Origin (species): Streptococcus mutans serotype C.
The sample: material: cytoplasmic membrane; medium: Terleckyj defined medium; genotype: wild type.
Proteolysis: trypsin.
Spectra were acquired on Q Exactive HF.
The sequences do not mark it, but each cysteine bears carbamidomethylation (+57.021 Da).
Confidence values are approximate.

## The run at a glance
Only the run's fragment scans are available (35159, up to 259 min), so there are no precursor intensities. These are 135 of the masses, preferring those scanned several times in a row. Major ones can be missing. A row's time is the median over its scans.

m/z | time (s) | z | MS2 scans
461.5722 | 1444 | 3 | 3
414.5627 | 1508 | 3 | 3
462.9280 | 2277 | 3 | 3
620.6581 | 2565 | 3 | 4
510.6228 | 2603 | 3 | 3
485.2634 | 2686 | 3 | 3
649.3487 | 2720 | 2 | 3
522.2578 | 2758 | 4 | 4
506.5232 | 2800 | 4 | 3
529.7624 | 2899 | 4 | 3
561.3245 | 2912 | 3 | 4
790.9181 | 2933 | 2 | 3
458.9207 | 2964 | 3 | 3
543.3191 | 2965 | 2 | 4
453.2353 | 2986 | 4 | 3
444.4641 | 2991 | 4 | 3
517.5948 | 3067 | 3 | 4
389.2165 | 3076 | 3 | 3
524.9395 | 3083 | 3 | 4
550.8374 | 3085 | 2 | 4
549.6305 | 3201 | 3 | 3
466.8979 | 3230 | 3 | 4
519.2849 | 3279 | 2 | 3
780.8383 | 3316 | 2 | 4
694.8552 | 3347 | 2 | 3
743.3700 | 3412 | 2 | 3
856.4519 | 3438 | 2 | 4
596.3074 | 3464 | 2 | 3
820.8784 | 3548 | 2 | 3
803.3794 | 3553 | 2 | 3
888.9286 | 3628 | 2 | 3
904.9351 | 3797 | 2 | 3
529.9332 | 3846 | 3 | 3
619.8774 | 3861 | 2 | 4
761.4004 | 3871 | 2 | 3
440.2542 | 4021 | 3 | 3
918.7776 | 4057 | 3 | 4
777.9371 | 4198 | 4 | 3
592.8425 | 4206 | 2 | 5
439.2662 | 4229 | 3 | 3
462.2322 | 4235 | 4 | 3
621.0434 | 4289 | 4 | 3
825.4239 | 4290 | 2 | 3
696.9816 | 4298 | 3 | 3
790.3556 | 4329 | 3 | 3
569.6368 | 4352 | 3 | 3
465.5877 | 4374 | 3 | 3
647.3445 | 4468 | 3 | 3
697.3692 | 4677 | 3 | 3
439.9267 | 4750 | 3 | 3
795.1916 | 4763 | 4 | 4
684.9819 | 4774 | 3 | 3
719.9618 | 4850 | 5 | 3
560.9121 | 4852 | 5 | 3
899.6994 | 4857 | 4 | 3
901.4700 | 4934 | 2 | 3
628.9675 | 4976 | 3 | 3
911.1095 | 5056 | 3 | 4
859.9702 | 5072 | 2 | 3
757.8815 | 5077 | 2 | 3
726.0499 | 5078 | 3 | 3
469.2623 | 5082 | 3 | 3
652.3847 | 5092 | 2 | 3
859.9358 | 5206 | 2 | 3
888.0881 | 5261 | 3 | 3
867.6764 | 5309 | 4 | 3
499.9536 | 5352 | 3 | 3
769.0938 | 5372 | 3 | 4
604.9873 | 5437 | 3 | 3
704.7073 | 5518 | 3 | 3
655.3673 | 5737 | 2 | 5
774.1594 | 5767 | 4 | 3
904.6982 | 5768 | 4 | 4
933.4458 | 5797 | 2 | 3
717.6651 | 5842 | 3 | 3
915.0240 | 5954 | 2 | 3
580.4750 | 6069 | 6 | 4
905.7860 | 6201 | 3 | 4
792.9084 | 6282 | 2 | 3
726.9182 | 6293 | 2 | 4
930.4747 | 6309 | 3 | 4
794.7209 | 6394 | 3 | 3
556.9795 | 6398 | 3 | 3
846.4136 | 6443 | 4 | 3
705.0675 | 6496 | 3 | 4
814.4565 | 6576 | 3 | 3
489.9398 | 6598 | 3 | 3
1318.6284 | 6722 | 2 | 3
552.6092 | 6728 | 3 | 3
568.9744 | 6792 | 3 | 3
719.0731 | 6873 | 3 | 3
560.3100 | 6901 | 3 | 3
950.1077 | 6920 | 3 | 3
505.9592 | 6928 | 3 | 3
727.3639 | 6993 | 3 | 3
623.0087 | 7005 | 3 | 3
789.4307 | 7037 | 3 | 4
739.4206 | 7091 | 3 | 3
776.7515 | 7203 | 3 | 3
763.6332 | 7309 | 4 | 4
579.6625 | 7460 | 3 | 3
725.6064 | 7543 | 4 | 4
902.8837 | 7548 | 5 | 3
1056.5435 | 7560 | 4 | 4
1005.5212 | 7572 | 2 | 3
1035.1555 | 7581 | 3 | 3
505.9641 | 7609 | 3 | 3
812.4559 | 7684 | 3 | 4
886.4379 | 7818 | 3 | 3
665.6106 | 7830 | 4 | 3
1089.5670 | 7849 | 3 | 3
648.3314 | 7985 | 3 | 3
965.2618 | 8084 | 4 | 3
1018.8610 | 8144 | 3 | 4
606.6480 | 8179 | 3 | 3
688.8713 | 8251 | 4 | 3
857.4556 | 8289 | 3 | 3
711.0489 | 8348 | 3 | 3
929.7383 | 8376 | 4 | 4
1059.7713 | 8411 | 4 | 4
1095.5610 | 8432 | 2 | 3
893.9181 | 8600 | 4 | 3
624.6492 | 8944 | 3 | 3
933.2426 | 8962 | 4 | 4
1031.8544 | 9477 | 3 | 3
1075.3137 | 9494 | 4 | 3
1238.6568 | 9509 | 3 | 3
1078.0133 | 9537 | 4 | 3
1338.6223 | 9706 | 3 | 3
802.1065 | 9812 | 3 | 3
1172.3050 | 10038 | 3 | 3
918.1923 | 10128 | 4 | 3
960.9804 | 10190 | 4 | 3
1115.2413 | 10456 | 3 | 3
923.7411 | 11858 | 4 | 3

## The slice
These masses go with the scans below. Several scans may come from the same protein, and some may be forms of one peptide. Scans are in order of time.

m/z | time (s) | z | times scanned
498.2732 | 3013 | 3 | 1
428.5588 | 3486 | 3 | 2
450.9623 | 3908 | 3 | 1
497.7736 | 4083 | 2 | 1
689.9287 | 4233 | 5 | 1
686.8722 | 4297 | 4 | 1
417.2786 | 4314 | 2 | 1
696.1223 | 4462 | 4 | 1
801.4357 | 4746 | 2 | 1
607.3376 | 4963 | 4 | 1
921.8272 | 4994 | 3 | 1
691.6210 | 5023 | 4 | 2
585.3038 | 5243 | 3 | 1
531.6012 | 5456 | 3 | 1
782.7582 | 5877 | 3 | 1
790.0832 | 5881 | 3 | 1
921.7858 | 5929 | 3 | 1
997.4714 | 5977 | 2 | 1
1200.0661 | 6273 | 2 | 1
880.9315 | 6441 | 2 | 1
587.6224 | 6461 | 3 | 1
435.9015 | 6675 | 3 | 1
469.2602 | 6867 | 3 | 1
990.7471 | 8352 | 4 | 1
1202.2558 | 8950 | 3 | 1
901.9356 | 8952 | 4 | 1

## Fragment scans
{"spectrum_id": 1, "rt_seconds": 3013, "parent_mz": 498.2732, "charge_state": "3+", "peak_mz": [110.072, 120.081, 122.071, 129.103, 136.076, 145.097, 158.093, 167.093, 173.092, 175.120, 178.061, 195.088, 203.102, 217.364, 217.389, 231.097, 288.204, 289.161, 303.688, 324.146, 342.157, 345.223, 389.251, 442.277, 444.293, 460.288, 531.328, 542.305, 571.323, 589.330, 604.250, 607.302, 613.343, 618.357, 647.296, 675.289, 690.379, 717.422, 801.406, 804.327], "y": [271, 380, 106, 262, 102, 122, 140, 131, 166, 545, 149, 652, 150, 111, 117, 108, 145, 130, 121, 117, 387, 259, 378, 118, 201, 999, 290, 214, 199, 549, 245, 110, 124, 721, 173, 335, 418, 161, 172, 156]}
Annotated peaks: y1 = 175.120 | y2 = 288.204 | y3 = 345.223 | y4 = 444.293 | y5 = 531.328 | y6 = 618.357 | y7 = 717.422 | b2 = 173.092 | y1-NH3 = 158.093 | a2 = 145.097
Likeliest peptide: ATTGSISGTVSSVGIR (90%)

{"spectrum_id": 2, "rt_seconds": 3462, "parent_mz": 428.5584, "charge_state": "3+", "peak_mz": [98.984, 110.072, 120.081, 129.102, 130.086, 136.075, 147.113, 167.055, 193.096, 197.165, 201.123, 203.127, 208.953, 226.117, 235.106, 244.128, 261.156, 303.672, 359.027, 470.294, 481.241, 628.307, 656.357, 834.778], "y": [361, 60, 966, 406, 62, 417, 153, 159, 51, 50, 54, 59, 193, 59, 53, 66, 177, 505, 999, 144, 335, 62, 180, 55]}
Annotated peaks: y1 = 147.113 | y2 = 261.156 | y4 = 481.241 | y5 = 628.307 | b4 = 470.294 | b6 = 656.357 | y1-H2O = 129.102 | y1-NH3 = 130.086 | y2-NH3 = 244.128 | immonium F = 120.081 | immonium Y = 136.075
Likeliest peptide: KLDLADFGYNK (99%)

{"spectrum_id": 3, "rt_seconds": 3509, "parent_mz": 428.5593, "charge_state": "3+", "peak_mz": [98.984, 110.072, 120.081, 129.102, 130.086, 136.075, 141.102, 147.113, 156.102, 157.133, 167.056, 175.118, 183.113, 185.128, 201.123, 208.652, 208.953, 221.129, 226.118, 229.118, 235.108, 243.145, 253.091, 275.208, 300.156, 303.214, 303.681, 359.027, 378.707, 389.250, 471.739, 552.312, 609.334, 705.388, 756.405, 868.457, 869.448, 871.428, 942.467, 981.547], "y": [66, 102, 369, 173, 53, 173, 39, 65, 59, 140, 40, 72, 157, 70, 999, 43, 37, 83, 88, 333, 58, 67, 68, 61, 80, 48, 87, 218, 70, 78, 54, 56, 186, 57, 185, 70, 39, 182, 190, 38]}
Annotated peaks: y1 = 147.113 | y2 = 275.208 | y3 = 389.250 | y4 = 552.312 | y5 = 609.334 | y6 = 756.405 | y6++ = 378.707 | y7 = 871.428 | y8 = 942.467 | y8++ = 471.739 | b2 = 229.118 | y1-H2O = 129.102 | y1-NH3 = 130.086 | a2 = 201.123 | int LA-CO = 157.133 | int LA = 185.128 | int NK = 243.145 | int DLA = 300.156 | immonium F = 120.081 | immonium Y = 136.075
Likeliest peptide: LDLADFGYNKK (99%)

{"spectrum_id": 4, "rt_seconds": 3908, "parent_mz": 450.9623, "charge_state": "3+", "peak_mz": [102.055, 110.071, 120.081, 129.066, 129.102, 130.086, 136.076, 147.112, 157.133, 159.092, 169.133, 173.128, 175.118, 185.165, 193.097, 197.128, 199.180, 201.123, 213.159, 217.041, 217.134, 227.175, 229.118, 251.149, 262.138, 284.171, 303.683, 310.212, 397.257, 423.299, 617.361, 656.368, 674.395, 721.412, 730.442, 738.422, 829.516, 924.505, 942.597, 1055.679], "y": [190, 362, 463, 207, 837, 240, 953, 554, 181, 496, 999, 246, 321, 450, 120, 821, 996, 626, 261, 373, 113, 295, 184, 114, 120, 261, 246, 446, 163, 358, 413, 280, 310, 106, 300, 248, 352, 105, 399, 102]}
Annotated peaks: y1 = 147.112 | y2 = 262.138 | y5 = 617.361 | y6 = 730.442 | y7 = 829.516 | y8 = 942.597 | y9 = 1055.679 | b2 = 197.128 | y1-H2O = 129.102 | y1-NH3 = 130.086 | a2 = 169.133 | int PVI = 310.212
Likeliest peptide: VPVILVINKIDK (99%)

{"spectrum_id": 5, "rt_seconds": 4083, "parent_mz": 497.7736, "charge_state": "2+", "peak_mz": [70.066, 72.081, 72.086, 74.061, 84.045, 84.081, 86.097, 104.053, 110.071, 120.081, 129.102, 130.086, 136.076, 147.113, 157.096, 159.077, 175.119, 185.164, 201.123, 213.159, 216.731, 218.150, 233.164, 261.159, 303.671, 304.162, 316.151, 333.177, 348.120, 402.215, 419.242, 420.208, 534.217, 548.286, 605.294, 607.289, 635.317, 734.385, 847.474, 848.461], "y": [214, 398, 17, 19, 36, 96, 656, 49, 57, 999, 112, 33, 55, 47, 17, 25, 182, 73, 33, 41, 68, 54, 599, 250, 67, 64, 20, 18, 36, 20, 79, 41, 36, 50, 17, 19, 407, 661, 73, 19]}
Annotated peaks: y1 = 175.119 | y3 = 419.242 | y4 = 548.286 | y5 = 635.317 | y6 = 734.385 | y7 = 847.474 | b2 = 261.159 | y3-NH3 = 402.215 | a2 = 233.164 | int LV-CO = 185.164 | int LV = 213.159 | int VSE = 316.151 | int SEM = 348.120 | immonium V = 72.081 | immonium E-H2O = 84.045 | immonium L/I = 86.097 | immonium M = 104.053 | immonium F = 120.081
Likeliest peptide: FLVSEMIR (99%)

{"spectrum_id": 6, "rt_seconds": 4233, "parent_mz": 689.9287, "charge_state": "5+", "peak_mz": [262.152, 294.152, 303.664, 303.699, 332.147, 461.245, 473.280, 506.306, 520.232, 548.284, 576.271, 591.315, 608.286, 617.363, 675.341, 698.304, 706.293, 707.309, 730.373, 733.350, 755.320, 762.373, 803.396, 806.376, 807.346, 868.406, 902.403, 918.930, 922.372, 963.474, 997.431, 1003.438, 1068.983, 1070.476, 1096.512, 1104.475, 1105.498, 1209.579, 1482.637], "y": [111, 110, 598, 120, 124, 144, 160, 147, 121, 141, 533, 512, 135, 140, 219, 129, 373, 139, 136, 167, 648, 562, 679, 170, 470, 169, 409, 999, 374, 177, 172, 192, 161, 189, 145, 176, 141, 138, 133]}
Annotated peaks: none
Likeliest peptide: no peptide assigned

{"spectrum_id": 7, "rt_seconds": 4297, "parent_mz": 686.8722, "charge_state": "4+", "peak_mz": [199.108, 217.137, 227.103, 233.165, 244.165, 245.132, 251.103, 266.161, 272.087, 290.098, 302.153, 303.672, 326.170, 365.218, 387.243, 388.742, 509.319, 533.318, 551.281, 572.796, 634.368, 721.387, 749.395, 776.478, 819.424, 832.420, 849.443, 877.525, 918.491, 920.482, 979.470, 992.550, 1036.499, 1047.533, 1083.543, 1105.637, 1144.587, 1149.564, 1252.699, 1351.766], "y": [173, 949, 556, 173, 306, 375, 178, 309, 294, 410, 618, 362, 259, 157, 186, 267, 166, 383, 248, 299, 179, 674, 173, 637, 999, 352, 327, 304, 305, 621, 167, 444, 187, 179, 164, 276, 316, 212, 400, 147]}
Annotated peaks: y2 = 244.165 | y4 = 509.319 | y7 = 776.478 | y7++ = 388.742 | y8 = 877.525 | y9 = 992.550 | y10 = 1105.637 | y11 = 1252.699 | y12 = 1351.766 | b2 = 245.132 | b3 = 302.153 | a2 = 217.137 | int PGIHK = 533.318
Likeliest peptide: IMGIYTTDKEQIVFIDTPGIHKPK (90%)
Likely co-fragmented peptide: SSDYAQGIADAFK [z=2] - b3 = 290.098 | y3 = 365.218 | y5 = 551.281 | y7 = 721.387 | y8 = 849.443 | y9 = 920.482 | y10 = 1083.543

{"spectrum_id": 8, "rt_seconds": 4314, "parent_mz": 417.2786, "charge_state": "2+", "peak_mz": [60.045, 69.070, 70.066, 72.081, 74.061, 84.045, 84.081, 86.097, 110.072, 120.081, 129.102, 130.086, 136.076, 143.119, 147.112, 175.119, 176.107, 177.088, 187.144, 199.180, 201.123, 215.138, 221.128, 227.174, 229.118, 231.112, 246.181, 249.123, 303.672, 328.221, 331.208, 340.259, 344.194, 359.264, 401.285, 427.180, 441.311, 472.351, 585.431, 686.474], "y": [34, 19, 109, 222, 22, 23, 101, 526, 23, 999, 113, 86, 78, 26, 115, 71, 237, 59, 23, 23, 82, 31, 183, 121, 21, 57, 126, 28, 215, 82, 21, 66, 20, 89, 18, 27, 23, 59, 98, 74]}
Annotated peaks: y1 = 147.112 | y2 = 246.181 | y3 = 359.264 | y4 = 472.351 | y5 = 585.431 | y6 = 686.474 | b2 = 249.123 | y1-H2O = 129.102 | y1-NH3 = 130.086 | b2-H2O = 231.112 | b3-H2O = 344.194 | a2 = 221.128 | int TL-CO = 187.144 | int LI-CO = 199.180 | int TL = 215.138 | int LI = 227.174 | int TLI = 328.221 | int LIL = 340.259 | immonium V = 72.081 | immonium T = 74.061 | immonium K-NH3 = 84.081 | immonium L/I = 86.097 | immonium F = 120.081
Likeliest peptide: FTLILVK (99%)

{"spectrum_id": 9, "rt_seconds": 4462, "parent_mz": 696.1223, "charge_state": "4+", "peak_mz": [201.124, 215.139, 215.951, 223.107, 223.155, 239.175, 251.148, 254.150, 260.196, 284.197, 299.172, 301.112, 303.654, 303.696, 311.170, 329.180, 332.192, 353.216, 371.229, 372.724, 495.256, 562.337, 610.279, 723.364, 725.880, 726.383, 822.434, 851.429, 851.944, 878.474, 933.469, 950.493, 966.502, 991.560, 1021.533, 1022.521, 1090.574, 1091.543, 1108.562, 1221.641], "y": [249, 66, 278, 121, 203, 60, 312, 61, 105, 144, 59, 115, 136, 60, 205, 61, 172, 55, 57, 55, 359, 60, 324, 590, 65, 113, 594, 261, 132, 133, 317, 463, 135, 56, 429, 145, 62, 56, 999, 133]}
Annotated peaks: y2 = 260.196 | y14++ = 725.880 | b2 = 251.148 | b5 = 562.337 | b9 = 966.502 | b7-H2O++ = 372.724 | a2 = 223.155 | y14++ isotope = 726.383
Likeliest peptide: HLPLTLSM[Oxidation]GISYGNANHSQIGQIALK selected as M+2 (15%); HLPLTLSM[Oxidation]GISYGNAN[Deamidated]HSQIGQIALK selected as M+1 (5%); HLPLTLSM[Oxidation]GISYGN[Deamidated]ANHSQIGQIALK selected as M+1 (5%)

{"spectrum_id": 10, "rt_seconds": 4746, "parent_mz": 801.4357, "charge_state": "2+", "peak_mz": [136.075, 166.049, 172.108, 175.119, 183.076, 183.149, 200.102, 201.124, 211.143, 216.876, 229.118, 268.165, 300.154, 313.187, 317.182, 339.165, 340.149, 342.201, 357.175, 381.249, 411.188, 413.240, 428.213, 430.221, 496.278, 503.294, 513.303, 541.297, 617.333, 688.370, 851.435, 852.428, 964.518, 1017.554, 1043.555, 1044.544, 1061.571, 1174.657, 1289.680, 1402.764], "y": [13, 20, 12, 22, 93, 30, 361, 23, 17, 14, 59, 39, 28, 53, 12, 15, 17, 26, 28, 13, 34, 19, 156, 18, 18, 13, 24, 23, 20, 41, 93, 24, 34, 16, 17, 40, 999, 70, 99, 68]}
Annotated peaks: y1 = 175.119 | y4 = 503.294 | y5 = 617.333 | y6 = 688.370 | y7 = 851.435 | y8 = 964.518 | y9 = 1061.571 | y10 = 1174.657 | y11 = 1289.680 | y12 = 1402.764 | b2 = 200.102 | b3 = 313.187 | b4 = 428.213 | b5 = 541.297 | y9-H2O = 1043.555 | y9-NH3 = 1044.544 | b2-NH3 = 183.076 | b4-NH3 = 411.188 | a2 = 172.108 | a5 = 513.303 | int IP-CO = 183.149 | int ID-CO = 201.124 | int IP = 211.143 | int ID = 229.118 | int IDI = 342.201 | int QID = 357.175 | immonium Y = 136.075
Likeliest peptide: AQIDIPIYANTNLR (99%)

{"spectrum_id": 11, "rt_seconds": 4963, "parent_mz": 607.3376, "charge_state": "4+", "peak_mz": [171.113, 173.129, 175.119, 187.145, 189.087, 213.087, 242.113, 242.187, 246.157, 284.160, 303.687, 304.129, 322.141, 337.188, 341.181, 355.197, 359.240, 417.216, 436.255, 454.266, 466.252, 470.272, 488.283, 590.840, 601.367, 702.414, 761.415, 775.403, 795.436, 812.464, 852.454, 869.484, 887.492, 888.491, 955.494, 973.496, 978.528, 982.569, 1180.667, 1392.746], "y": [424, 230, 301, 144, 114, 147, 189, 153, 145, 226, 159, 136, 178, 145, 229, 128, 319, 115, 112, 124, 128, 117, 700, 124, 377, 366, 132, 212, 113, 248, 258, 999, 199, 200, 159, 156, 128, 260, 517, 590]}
Annotated peaks: none
Likeliest peptide: no confident match

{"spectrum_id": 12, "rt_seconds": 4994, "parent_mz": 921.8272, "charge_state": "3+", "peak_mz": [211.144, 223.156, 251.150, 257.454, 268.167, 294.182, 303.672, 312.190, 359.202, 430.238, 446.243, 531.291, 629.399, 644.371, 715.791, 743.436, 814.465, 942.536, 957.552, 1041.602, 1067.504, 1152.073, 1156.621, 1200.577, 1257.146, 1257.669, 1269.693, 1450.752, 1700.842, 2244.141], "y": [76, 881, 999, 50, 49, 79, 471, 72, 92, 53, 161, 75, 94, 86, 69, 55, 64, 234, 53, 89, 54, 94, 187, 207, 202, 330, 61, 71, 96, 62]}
Annotated peaks: y6 = 629.399 | y9 = 957.552 | y14 = 1450.752 | y16 = 1700.842 | y22++ = 1152.073 | y24++ = 1257.146 | b2 = 251.150 | a2 = 223.156
Likeliest peptide: HLPLTLSMGISYGNANHSQIGQIALK (60%)

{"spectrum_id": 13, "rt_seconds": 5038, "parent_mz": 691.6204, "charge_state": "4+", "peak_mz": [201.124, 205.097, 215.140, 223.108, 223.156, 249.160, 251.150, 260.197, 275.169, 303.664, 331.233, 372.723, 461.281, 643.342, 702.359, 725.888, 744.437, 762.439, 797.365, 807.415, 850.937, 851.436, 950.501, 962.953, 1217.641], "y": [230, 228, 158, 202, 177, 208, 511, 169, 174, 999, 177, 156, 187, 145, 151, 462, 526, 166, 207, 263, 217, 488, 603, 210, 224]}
Annotated peaks: y2 = 260.197 | y3 = 331.233 | y14++ = 725.888 | y15++ = 807.415 | y16++ = 850.937 | b2 = 251.150 | b4 = 461.281 | b7 = 762.439 | b9 = 950.501 | b7-H2O = 744.437 | b7-H2O++ = 372.723 | a2 = 223.156 | int LS = 201.124 | int LT = 215.140 | int PLTLSM = 643.342
Likeliest peptide: HLPLTLSMGISYGNANHSQIGQIALK (90%)

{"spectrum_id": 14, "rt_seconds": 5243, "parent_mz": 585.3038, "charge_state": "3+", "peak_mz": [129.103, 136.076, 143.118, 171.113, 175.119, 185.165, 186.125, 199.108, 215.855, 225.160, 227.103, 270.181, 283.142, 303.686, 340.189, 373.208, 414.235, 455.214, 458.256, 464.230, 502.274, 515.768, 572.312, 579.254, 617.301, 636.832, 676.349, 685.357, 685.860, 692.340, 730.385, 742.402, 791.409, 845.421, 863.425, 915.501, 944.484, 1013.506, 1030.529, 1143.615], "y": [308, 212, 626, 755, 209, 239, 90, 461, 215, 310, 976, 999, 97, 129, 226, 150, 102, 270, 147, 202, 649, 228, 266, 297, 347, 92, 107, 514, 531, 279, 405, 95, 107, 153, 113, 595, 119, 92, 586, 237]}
Annotated peaks: y1 = 175.119 | y4 = 464.230 | y5 = 579.254 | y6 = 692.340 | y7 = 791.409 | b8 = 863.425 | b8-H2O = 845.421 | b9-H2O = 944.484
Likeliest peptide: EEIPHSVAVVIDSMAR selected as M+1 (90%)

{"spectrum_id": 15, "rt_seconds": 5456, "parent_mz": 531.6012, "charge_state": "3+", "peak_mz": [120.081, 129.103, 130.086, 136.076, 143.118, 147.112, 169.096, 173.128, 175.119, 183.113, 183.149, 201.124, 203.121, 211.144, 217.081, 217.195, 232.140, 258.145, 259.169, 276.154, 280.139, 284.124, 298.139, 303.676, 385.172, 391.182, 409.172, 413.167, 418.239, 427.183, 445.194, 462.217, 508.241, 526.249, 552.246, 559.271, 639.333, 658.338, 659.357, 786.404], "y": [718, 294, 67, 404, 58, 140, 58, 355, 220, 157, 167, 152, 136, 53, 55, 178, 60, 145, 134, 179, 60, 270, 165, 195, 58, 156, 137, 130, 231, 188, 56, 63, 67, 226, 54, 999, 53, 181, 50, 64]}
Annotated peaks: y1 = 147.112 | y2 = 276.154 | y3 = 391.182 | y4 = 462.217 | y5 = 559.271 | y5++ = 280.139 | y6 = 658.338 | b4 = 445.194 | y1-H2O = 129.103 | y1-NH3 = 130.086 | y2-H2O = 258.145 | b4-H2O = 427.183 | b5-H2O = 526.249 | b6-H2O = 639.333 | b7-H2O = 786.404 | a2 = 201.124 | int PA = 169.096 | int DT = 217.081 | int PAD = 284.124 | int PADE = 413.167 | immonium F = 120.081
Likeliest peptide: EVDTVLFMVPADEK (99%)

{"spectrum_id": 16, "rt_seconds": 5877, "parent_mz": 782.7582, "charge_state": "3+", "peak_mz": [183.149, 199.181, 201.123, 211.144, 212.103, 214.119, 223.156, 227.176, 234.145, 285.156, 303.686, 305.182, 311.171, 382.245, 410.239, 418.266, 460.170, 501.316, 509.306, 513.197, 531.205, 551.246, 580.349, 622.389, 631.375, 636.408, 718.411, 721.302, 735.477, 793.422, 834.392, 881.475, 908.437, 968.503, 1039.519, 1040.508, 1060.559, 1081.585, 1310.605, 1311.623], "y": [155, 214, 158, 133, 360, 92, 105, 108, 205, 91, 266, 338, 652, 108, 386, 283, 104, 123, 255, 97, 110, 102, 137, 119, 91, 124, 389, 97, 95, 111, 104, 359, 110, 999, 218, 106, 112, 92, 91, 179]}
Annotated peaks: y2 = 234.145 | y3 = 305.182 | y4 = 418.266 | y6 = 631.375 | y7 = 718.411 | y8 = 881.475 | y9 = 968.503 | y10 = 1081.585 | y21++ = 1060.559 | b2 = 227.176 | b6 = 636.408 | b7 = 735.477 | y4-NH3++ = 201.123 | a2 = 199.181 | int LP-CO = 183.149 | int LP = 211.144 | int PN = 212.103 | int NV = 214.119 | int PNV = 311.171 | int PNVV = 410.239 | int PNVVV = 509.306 | int PNVVVA = 580.349
Likeliest peptide: ILPNVVVATGADDISYSNVIASK (99%)

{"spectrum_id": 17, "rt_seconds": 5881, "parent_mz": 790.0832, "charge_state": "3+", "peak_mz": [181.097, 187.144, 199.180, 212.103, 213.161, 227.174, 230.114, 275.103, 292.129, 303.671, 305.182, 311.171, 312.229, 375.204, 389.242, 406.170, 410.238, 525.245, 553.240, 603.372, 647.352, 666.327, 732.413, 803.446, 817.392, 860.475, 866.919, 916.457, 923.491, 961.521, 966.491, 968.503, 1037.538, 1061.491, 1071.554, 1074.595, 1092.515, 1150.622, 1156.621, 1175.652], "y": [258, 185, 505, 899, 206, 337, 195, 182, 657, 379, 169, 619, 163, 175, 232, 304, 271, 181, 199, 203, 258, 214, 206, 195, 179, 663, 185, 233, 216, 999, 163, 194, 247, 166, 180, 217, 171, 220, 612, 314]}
Annotated peaks: y3 = 305.182 | y9 = 968.503 | y16++ = 817.392 | y17++ = 866.919 | y18++ = 916.457 | y21++ = 1071.554 | b2 = 227.174 | a2 = 199.180
Likeliest peptide: ILPNVVVATGADDISYSNVIASK + a sodium ion in place of a proton (+21.982 Da) (site open) (40%)

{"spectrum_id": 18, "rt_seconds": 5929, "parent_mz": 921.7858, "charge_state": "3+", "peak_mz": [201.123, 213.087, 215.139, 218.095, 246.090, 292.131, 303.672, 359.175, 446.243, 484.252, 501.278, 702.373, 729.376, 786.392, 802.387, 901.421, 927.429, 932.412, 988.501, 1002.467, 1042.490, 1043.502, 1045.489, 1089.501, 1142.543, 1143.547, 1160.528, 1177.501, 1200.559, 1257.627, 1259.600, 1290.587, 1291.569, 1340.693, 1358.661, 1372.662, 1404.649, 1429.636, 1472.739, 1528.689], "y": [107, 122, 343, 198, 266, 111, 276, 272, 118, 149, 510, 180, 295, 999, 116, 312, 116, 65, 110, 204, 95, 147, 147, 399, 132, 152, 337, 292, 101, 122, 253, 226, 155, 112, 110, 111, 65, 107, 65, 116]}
Annotated peaks: none
Likeliest peptide: none found
A peptide near this m/z would explain some peaks: NMITGAAQM[Oxidation]DGAILVVASTDGPMPQTR [z=3] - b2 = 246.090 | b3 = 359.175 | y4 = 501.278 | y6 = 729.376 | y7 = 786.392 | y8 = 901.421 | y9 = 1002.467 | y10 = 1089.501 | b12 = 1177.501 | y12 = 1259.600 | b13 = 1290.587

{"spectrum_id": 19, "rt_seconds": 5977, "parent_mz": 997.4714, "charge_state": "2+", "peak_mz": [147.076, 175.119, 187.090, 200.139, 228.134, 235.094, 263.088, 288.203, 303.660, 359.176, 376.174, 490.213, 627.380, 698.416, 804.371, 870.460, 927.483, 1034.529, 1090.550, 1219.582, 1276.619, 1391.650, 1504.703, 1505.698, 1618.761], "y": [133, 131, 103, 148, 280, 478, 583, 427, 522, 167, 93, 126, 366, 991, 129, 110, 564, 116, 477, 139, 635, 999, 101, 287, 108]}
Annotated peaks: y1 = 175.119 | y2 = 288.203 | y5 = 627.380 | y6 = 698.416 | y8 = 870.460 | y9 = 927.483 | y10 = 1090.550 | y11 = 1219.582 | y12 = 1276.619 | y13 = 1391.650 | y14 = 1504.703 | y15 = 1618.761 | b2 = 263.088 | b3 = 376.174 | b4 = 490.213 | a2 = 235.094 | int IN-CO = 200.139 | int IN = 228.134 | int MIN = 359.176
Likeliest peptide: MMINLDGEYGGDAPIELR (99%)

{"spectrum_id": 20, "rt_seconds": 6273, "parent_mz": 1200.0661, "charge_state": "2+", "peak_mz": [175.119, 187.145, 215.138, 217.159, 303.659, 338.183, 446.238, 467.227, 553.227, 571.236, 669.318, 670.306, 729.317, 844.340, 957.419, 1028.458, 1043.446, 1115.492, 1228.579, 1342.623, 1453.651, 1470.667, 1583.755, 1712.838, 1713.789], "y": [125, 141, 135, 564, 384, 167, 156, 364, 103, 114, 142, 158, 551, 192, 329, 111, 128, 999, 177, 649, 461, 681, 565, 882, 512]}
Annotated peaks: y1 = 175.119 | y2 = 338.183 | y3 = 467.227 | y5 = 729.317 | y6 = 844.340 | y7 = 957.419 | y8 = 1028.458 | y9 = 1115.492 | y10 = 1228.579 | y11 = 1342.623 | y12 = 1470.667 | y13 = 1583.755 | y14 = 1712.838 | b2 = 215.138 | y12-NH3 = 1453.651 | b6-NH3 = 571.236 | b7-H2O = 669.318 | b7-NH3 = 670.306 | a2 = 187.145
Likeliest peptide: TLGSDNVEIQNISALDFDEYR (99%)

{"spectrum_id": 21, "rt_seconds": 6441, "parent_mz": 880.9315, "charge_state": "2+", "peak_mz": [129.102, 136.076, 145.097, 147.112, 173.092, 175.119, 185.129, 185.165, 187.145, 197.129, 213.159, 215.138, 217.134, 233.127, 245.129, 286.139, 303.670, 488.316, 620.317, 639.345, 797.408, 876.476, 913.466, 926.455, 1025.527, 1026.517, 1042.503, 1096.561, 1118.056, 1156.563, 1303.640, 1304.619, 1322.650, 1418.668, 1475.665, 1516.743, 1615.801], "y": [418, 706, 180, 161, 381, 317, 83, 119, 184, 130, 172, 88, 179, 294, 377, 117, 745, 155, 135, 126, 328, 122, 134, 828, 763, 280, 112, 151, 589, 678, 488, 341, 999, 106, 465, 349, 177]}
Annotated peaks: y1 = 175.119 | y5 = 639.345 | y7 = 797.408 | y8 = 926.455 | y9 = 1025.527 | y10 = 1156.563 | y11 = 1303.640 | y12 = 1418.668 | y13 = 1475.665 | b2 = 173.092 | a2 = 145.097 | int AL = 185.129 | int TL-CO = 187.145 | int TL-H2O = 197.129 | int TL = 215.138 | int LGD = 286.139 | immonium Y = 136.076
Likeliest peptide: TALGDFMVESAYSTLR (99%)

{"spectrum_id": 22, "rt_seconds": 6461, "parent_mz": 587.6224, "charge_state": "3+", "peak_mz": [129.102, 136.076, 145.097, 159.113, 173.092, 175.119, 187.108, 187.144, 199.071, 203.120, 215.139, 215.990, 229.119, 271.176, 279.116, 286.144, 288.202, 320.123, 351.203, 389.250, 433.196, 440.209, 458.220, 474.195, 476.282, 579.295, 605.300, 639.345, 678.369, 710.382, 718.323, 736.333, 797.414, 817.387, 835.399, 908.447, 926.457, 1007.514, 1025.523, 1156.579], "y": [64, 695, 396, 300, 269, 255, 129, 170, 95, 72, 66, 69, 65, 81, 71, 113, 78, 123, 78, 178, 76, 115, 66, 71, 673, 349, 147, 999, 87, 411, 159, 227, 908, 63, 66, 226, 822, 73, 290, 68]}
The same neutral mass as scan 21, at another charge and at about the same time. The peaks in common include scan 21's b2, y1, y5, y7, y8 and y9.
Annotated peaks: y1 = 175.119 | y2 = 288.202 | y3 = 389.250 | y4 = 476.282 | y5 = 639.345 | y6 = 710.382 | y7 = 797.414 | y8 = 926.457 | y9 = 1025.523 | b2 = 173.092 | b5 = 458.220 | b7 = 736.333 | b8 = 835.399 | y2-NH3 = 271.176 | y8-H2O = 908.447 | y9-H2O = 1007.514 | b5-H2O = 440.209 | b7-H2O = 718.323 | b8-H2O = 817.387 | a2 = 145.097 | int TL-CO = 187.144 | int TL = 215.139 | int VE = 229.119 | int FM = 279.116 | int GDF = 320.123 | immonium Y = 136.076
Likeliest peptide: TALGDFMVESAYSTLR (99%)

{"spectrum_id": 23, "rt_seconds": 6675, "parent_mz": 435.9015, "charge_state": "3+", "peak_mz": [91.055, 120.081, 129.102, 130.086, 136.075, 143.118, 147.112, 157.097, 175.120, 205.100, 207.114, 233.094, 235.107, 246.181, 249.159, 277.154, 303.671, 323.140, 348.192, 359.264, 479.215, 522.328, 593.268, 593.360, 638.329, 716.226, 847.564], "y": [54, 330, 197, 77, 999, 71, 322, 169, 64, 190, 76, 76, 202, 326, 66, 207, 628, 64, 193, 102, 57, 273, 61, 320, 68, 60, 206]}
Annotated peaks: y1 = 147.112 | y2 = 246.181 | y3 = 359.264 | y4 = 522.328 | y5 = 593.360 | b2 = 233.094 | y1-H2O = 129.102 | y1-NH3 = 130.086 | a2 = 205.100 | int AY-CO = 207.114 | int AY = 235.107 | int YL-CO = 249.159 | int YL = 277.154 | int YLA = 348.192 | immonium F = 120.081 | immonium Y = 136.075
Likeliest peptide: TMFGYLAYLVK (99%)

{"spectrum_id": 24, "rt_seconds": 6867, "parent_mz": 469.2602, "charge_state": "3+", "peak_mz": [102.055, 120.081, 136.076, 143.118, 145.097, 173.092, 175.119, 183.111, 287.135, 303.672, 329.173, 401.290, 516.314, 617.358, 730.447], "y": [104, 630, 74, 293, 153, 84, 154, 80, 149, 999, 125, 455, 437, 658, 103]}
Annotated peaks: y1 = 175.119 | y3 = 401.290 | y4 = 516.314 | y5 = 617.358 | y6 = 730.447 | b2 = 173.092 | b3 = 287.135 | a2 = 145.097 | immonium E = 102.055 | immonium F = 120.081
Likeliest peptide: TANLFELTDLIR (99%)

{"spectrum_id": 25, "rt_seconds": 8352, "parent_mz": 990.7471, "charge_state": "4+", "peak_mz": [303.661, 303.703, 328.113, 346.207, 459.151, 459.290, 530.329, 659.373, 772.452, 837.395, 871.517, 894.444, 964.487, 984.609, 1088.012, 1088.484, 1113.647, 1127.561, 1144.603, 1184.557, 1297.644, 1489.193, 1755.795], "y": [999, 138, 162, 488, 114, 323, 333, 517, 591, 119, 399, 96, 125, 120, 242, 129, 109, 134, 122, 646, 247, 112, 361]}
Annotated peaks: y3 = 346.207 | y4 = 459.290 | y5 = 530.329 | y6 = 659.373 | y7 = 772.452 | y8 = 871.517 | y9 = 984.609 | y10 = 1113.647 | b14++ = 837.395 | b19++ = 1088.012
Likeliest peptide: NLKNHIEFFANTDEISDDAITLDTEELVLEAIAQK (90%)

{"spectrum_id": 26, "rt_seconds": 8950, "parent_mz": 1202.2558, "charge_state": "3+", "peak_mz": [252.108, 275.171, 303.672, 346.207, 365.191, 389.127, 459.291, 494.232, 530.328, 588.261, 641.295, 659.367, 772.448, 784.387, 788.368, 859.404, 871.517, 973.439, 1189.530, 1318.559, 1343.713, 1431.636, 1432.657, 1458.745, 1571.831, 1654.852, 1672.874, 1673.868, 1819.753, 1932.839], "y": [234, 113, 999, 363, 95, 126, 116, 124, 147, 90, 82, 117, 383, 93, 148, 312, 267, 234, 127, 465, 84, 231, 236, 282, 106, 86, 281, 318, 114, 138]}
Compared with scan 25, the neutral mass is about 355.21 Da lighter. Recurring here: scan 25's y3, y4, y5, y6, y7 and y8.
Annotated peaks: y2 = 275.171 | y3 = 346.207 | y4 = 459.291 | y5 = 530.328 | y6 = 659.367 | y7 = 772.448 | y8 = 871.517 | y12 = 1343.713 | y13 = 1458.745 | y14 = 1571.831 | y15 = 1672.874 | b2 = 252.108 | b3 = 365.191 | b4 = 494.232 | b5 = 641.295 | b6 = 788.368 | b7 = 859.404 | b8 = 973.439 | b10 = 1189.530 | b11 = 1318.559 | b12 = 1431.636 | b16 = 1819.753 | b17 = 1932.839 | y15-H2O = 1654.852 | int SDDA = 389.127 | y15 isotope = 1673.868
Likeliest peptide: NHIEFFANTDEISDDAITLDTEELVLEAIAQK (99%)

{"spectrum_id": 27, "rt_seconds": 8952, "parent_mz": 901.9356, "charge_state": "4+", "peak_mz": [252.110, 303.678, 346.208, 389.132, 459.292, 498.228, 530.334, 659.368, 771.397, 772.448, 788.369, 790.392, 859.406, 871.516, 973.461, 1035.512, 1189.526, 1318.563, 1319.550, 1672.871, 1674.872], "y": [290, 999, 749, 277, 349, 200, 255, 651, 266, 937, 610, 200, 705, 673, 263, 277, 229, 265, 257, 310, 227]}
Same neutral mass as scan 26, in a different charge state and at about the same time. The peaks in common include scan 26's b11, y3, y4, y5, y6, y7, y8 and y15.
Annotated peaks: y3 = 346.208 | y4 = 459.292 | y5 = 530.334 | y6 = 659.368 | y7 = 772.448 | y8 = 871.516 | y15 = 1672.871 | b2 = 252.110 | b6 = 788.369 | b7 = 859.406 | b8 = 973.461 | b10 = 1189.526 | b11 = 1318.563 | y19-NH3++ = 1035.512 | int SDDA = 389.132
Likeliest peptide: NHIEFFANTDEISDDAITLDTEELVLEAIAQK (90%)

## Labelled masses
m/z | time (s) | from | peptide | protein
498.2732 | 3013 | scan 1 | ATTGSISGTVSSVGIR | Mechanosensitive ion channel family protein (A0AAX1K2B6)
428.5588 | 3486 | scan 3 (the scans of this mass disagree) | LDLADFGYNKK | era
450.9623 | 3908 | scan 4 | VPVILVINKIDK | era
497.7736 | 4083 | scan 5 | FLVSEMIR | era
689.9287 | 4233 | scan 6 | unknown | -
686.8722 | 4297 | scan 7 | IMGIYTTDKEQIVFIDTPGIHKPK | era
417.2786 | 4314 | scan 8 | FTLILVK | Diacylglycerol kinase (A0AAX1K3L6)
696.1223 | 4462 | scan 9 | HLPLTLSM[Oxidation]GISYGNANHSQIGQIALK selected as M+2 (only a guess) | Cyclic-di-AMP phosphodiesterase (A0AAX1K1C2), if the peptide is right
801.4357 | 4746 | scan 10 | AQIDIPIYANTNLR | Mechanosensitive ion channel family protein (A0AAX1K2B6)
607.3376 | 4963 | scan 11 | unknown | -
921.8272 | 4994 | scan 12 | HLPLTLSMGISYGNANHSQIGQIALK (uncertain) | Cyclic-di-AMP phosphodiesterase (A0AAX1K1C2), if the peptide is right
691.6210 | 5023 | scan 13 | HLPLTLSMGISYGNANHSQIGQIALK | Cyclic-di-AMP phosphodiesterase (A0AAX1K1C2)
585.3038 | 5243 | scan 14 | EEIPHSVAVVIDSMAR selected as M+1 | era
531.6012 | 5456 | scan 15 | EVDTVLFMVPADEK | era
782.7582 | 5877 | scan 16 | ILPNVVVATGADDISYSNVIASK | Cyclic-di-AMP phosphodiesterase (A0AAX1K1C2)
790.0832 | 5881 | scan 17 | ILPNVVVATGADDISYSNVIASK and a sodium ion in place of a proton (+21.982 Da), position not fixed by the fragments (only a guess) | Cyclic-di-AMP phosphodiesterase (A0AAX1K1C2), if the peptide is right
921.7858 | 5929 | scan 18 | unknown | -
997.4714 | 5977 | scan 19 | MMINLDGEYGGDAPIELR | Diacylglycerol kinase (A0AAX1K3L6)
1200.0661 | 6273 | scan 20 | TLGSDNVEIQNISALDFDEYR | Cyclic-di-AMP phosphodiesterase (A0AAX1K1C2)
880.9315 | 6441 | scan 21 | TALGDFMVESAYSTLR | era
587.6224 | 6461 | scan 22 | TALGDFMVESAYSTLR | era
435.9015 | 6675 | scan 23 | TMFGYLAYLVK | Diacylglycerol kinase (A0AAX1K3L6)
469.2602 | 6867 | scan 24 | TANLFELTDLIR | Diacylglycerol kinase (A0AAX1K3L6)
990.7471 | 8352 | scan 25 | NLKNHIEFFANTDEISDDAITLDTEELVLEAIAQK | Diacylglycerol kinase (A0AAX1K3L6)
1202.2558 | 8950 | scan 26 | NHIEFFANTDEISDDAITLDTEELVLEAIAQK | Diacylglycerol kinase (A0AAX1K3L6)
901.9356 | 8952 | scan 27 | NHIEFFANTDEISDDAITLDTEELVLEAIAQK | Diacylglycerol kinase (A0AAX1K3L6)

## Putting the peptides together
- Scans 1 and 10: 2 peptides of Mechanosensitive ion channel family protein (IGS65_008080, A0AAX1K2B6). These scans cover residues 141-156 and 188-201 of its 285 residues.
- Scans 2, 3, 4, 5, 7, 14, 15, 21 and 22: 8 peptides of GTPase Era (era, P37214). These scans cover residues 44-97, 114-125, 188-195, 204-219 and 286-297 of its 299 residues.
- Scans 8, 19, 23, 24, 25, 26 and 27: 6 peptides of Diacylglycerol kinase (IGS65_001005, A0AAX1K3L6). These scans cover residues 161-171, 225-243 and 277-329 of its 347 residues.
- Scans 13, 16 and 20: 3 peptides of Cyclic-di-AMP phosphodiesterase (IGS65_007480, A0AAX1K1C2). These scans cover residues 257-282, 520-540 and 552-574 of its 657 residues. Scans 9, 12 and 17 may belong here too.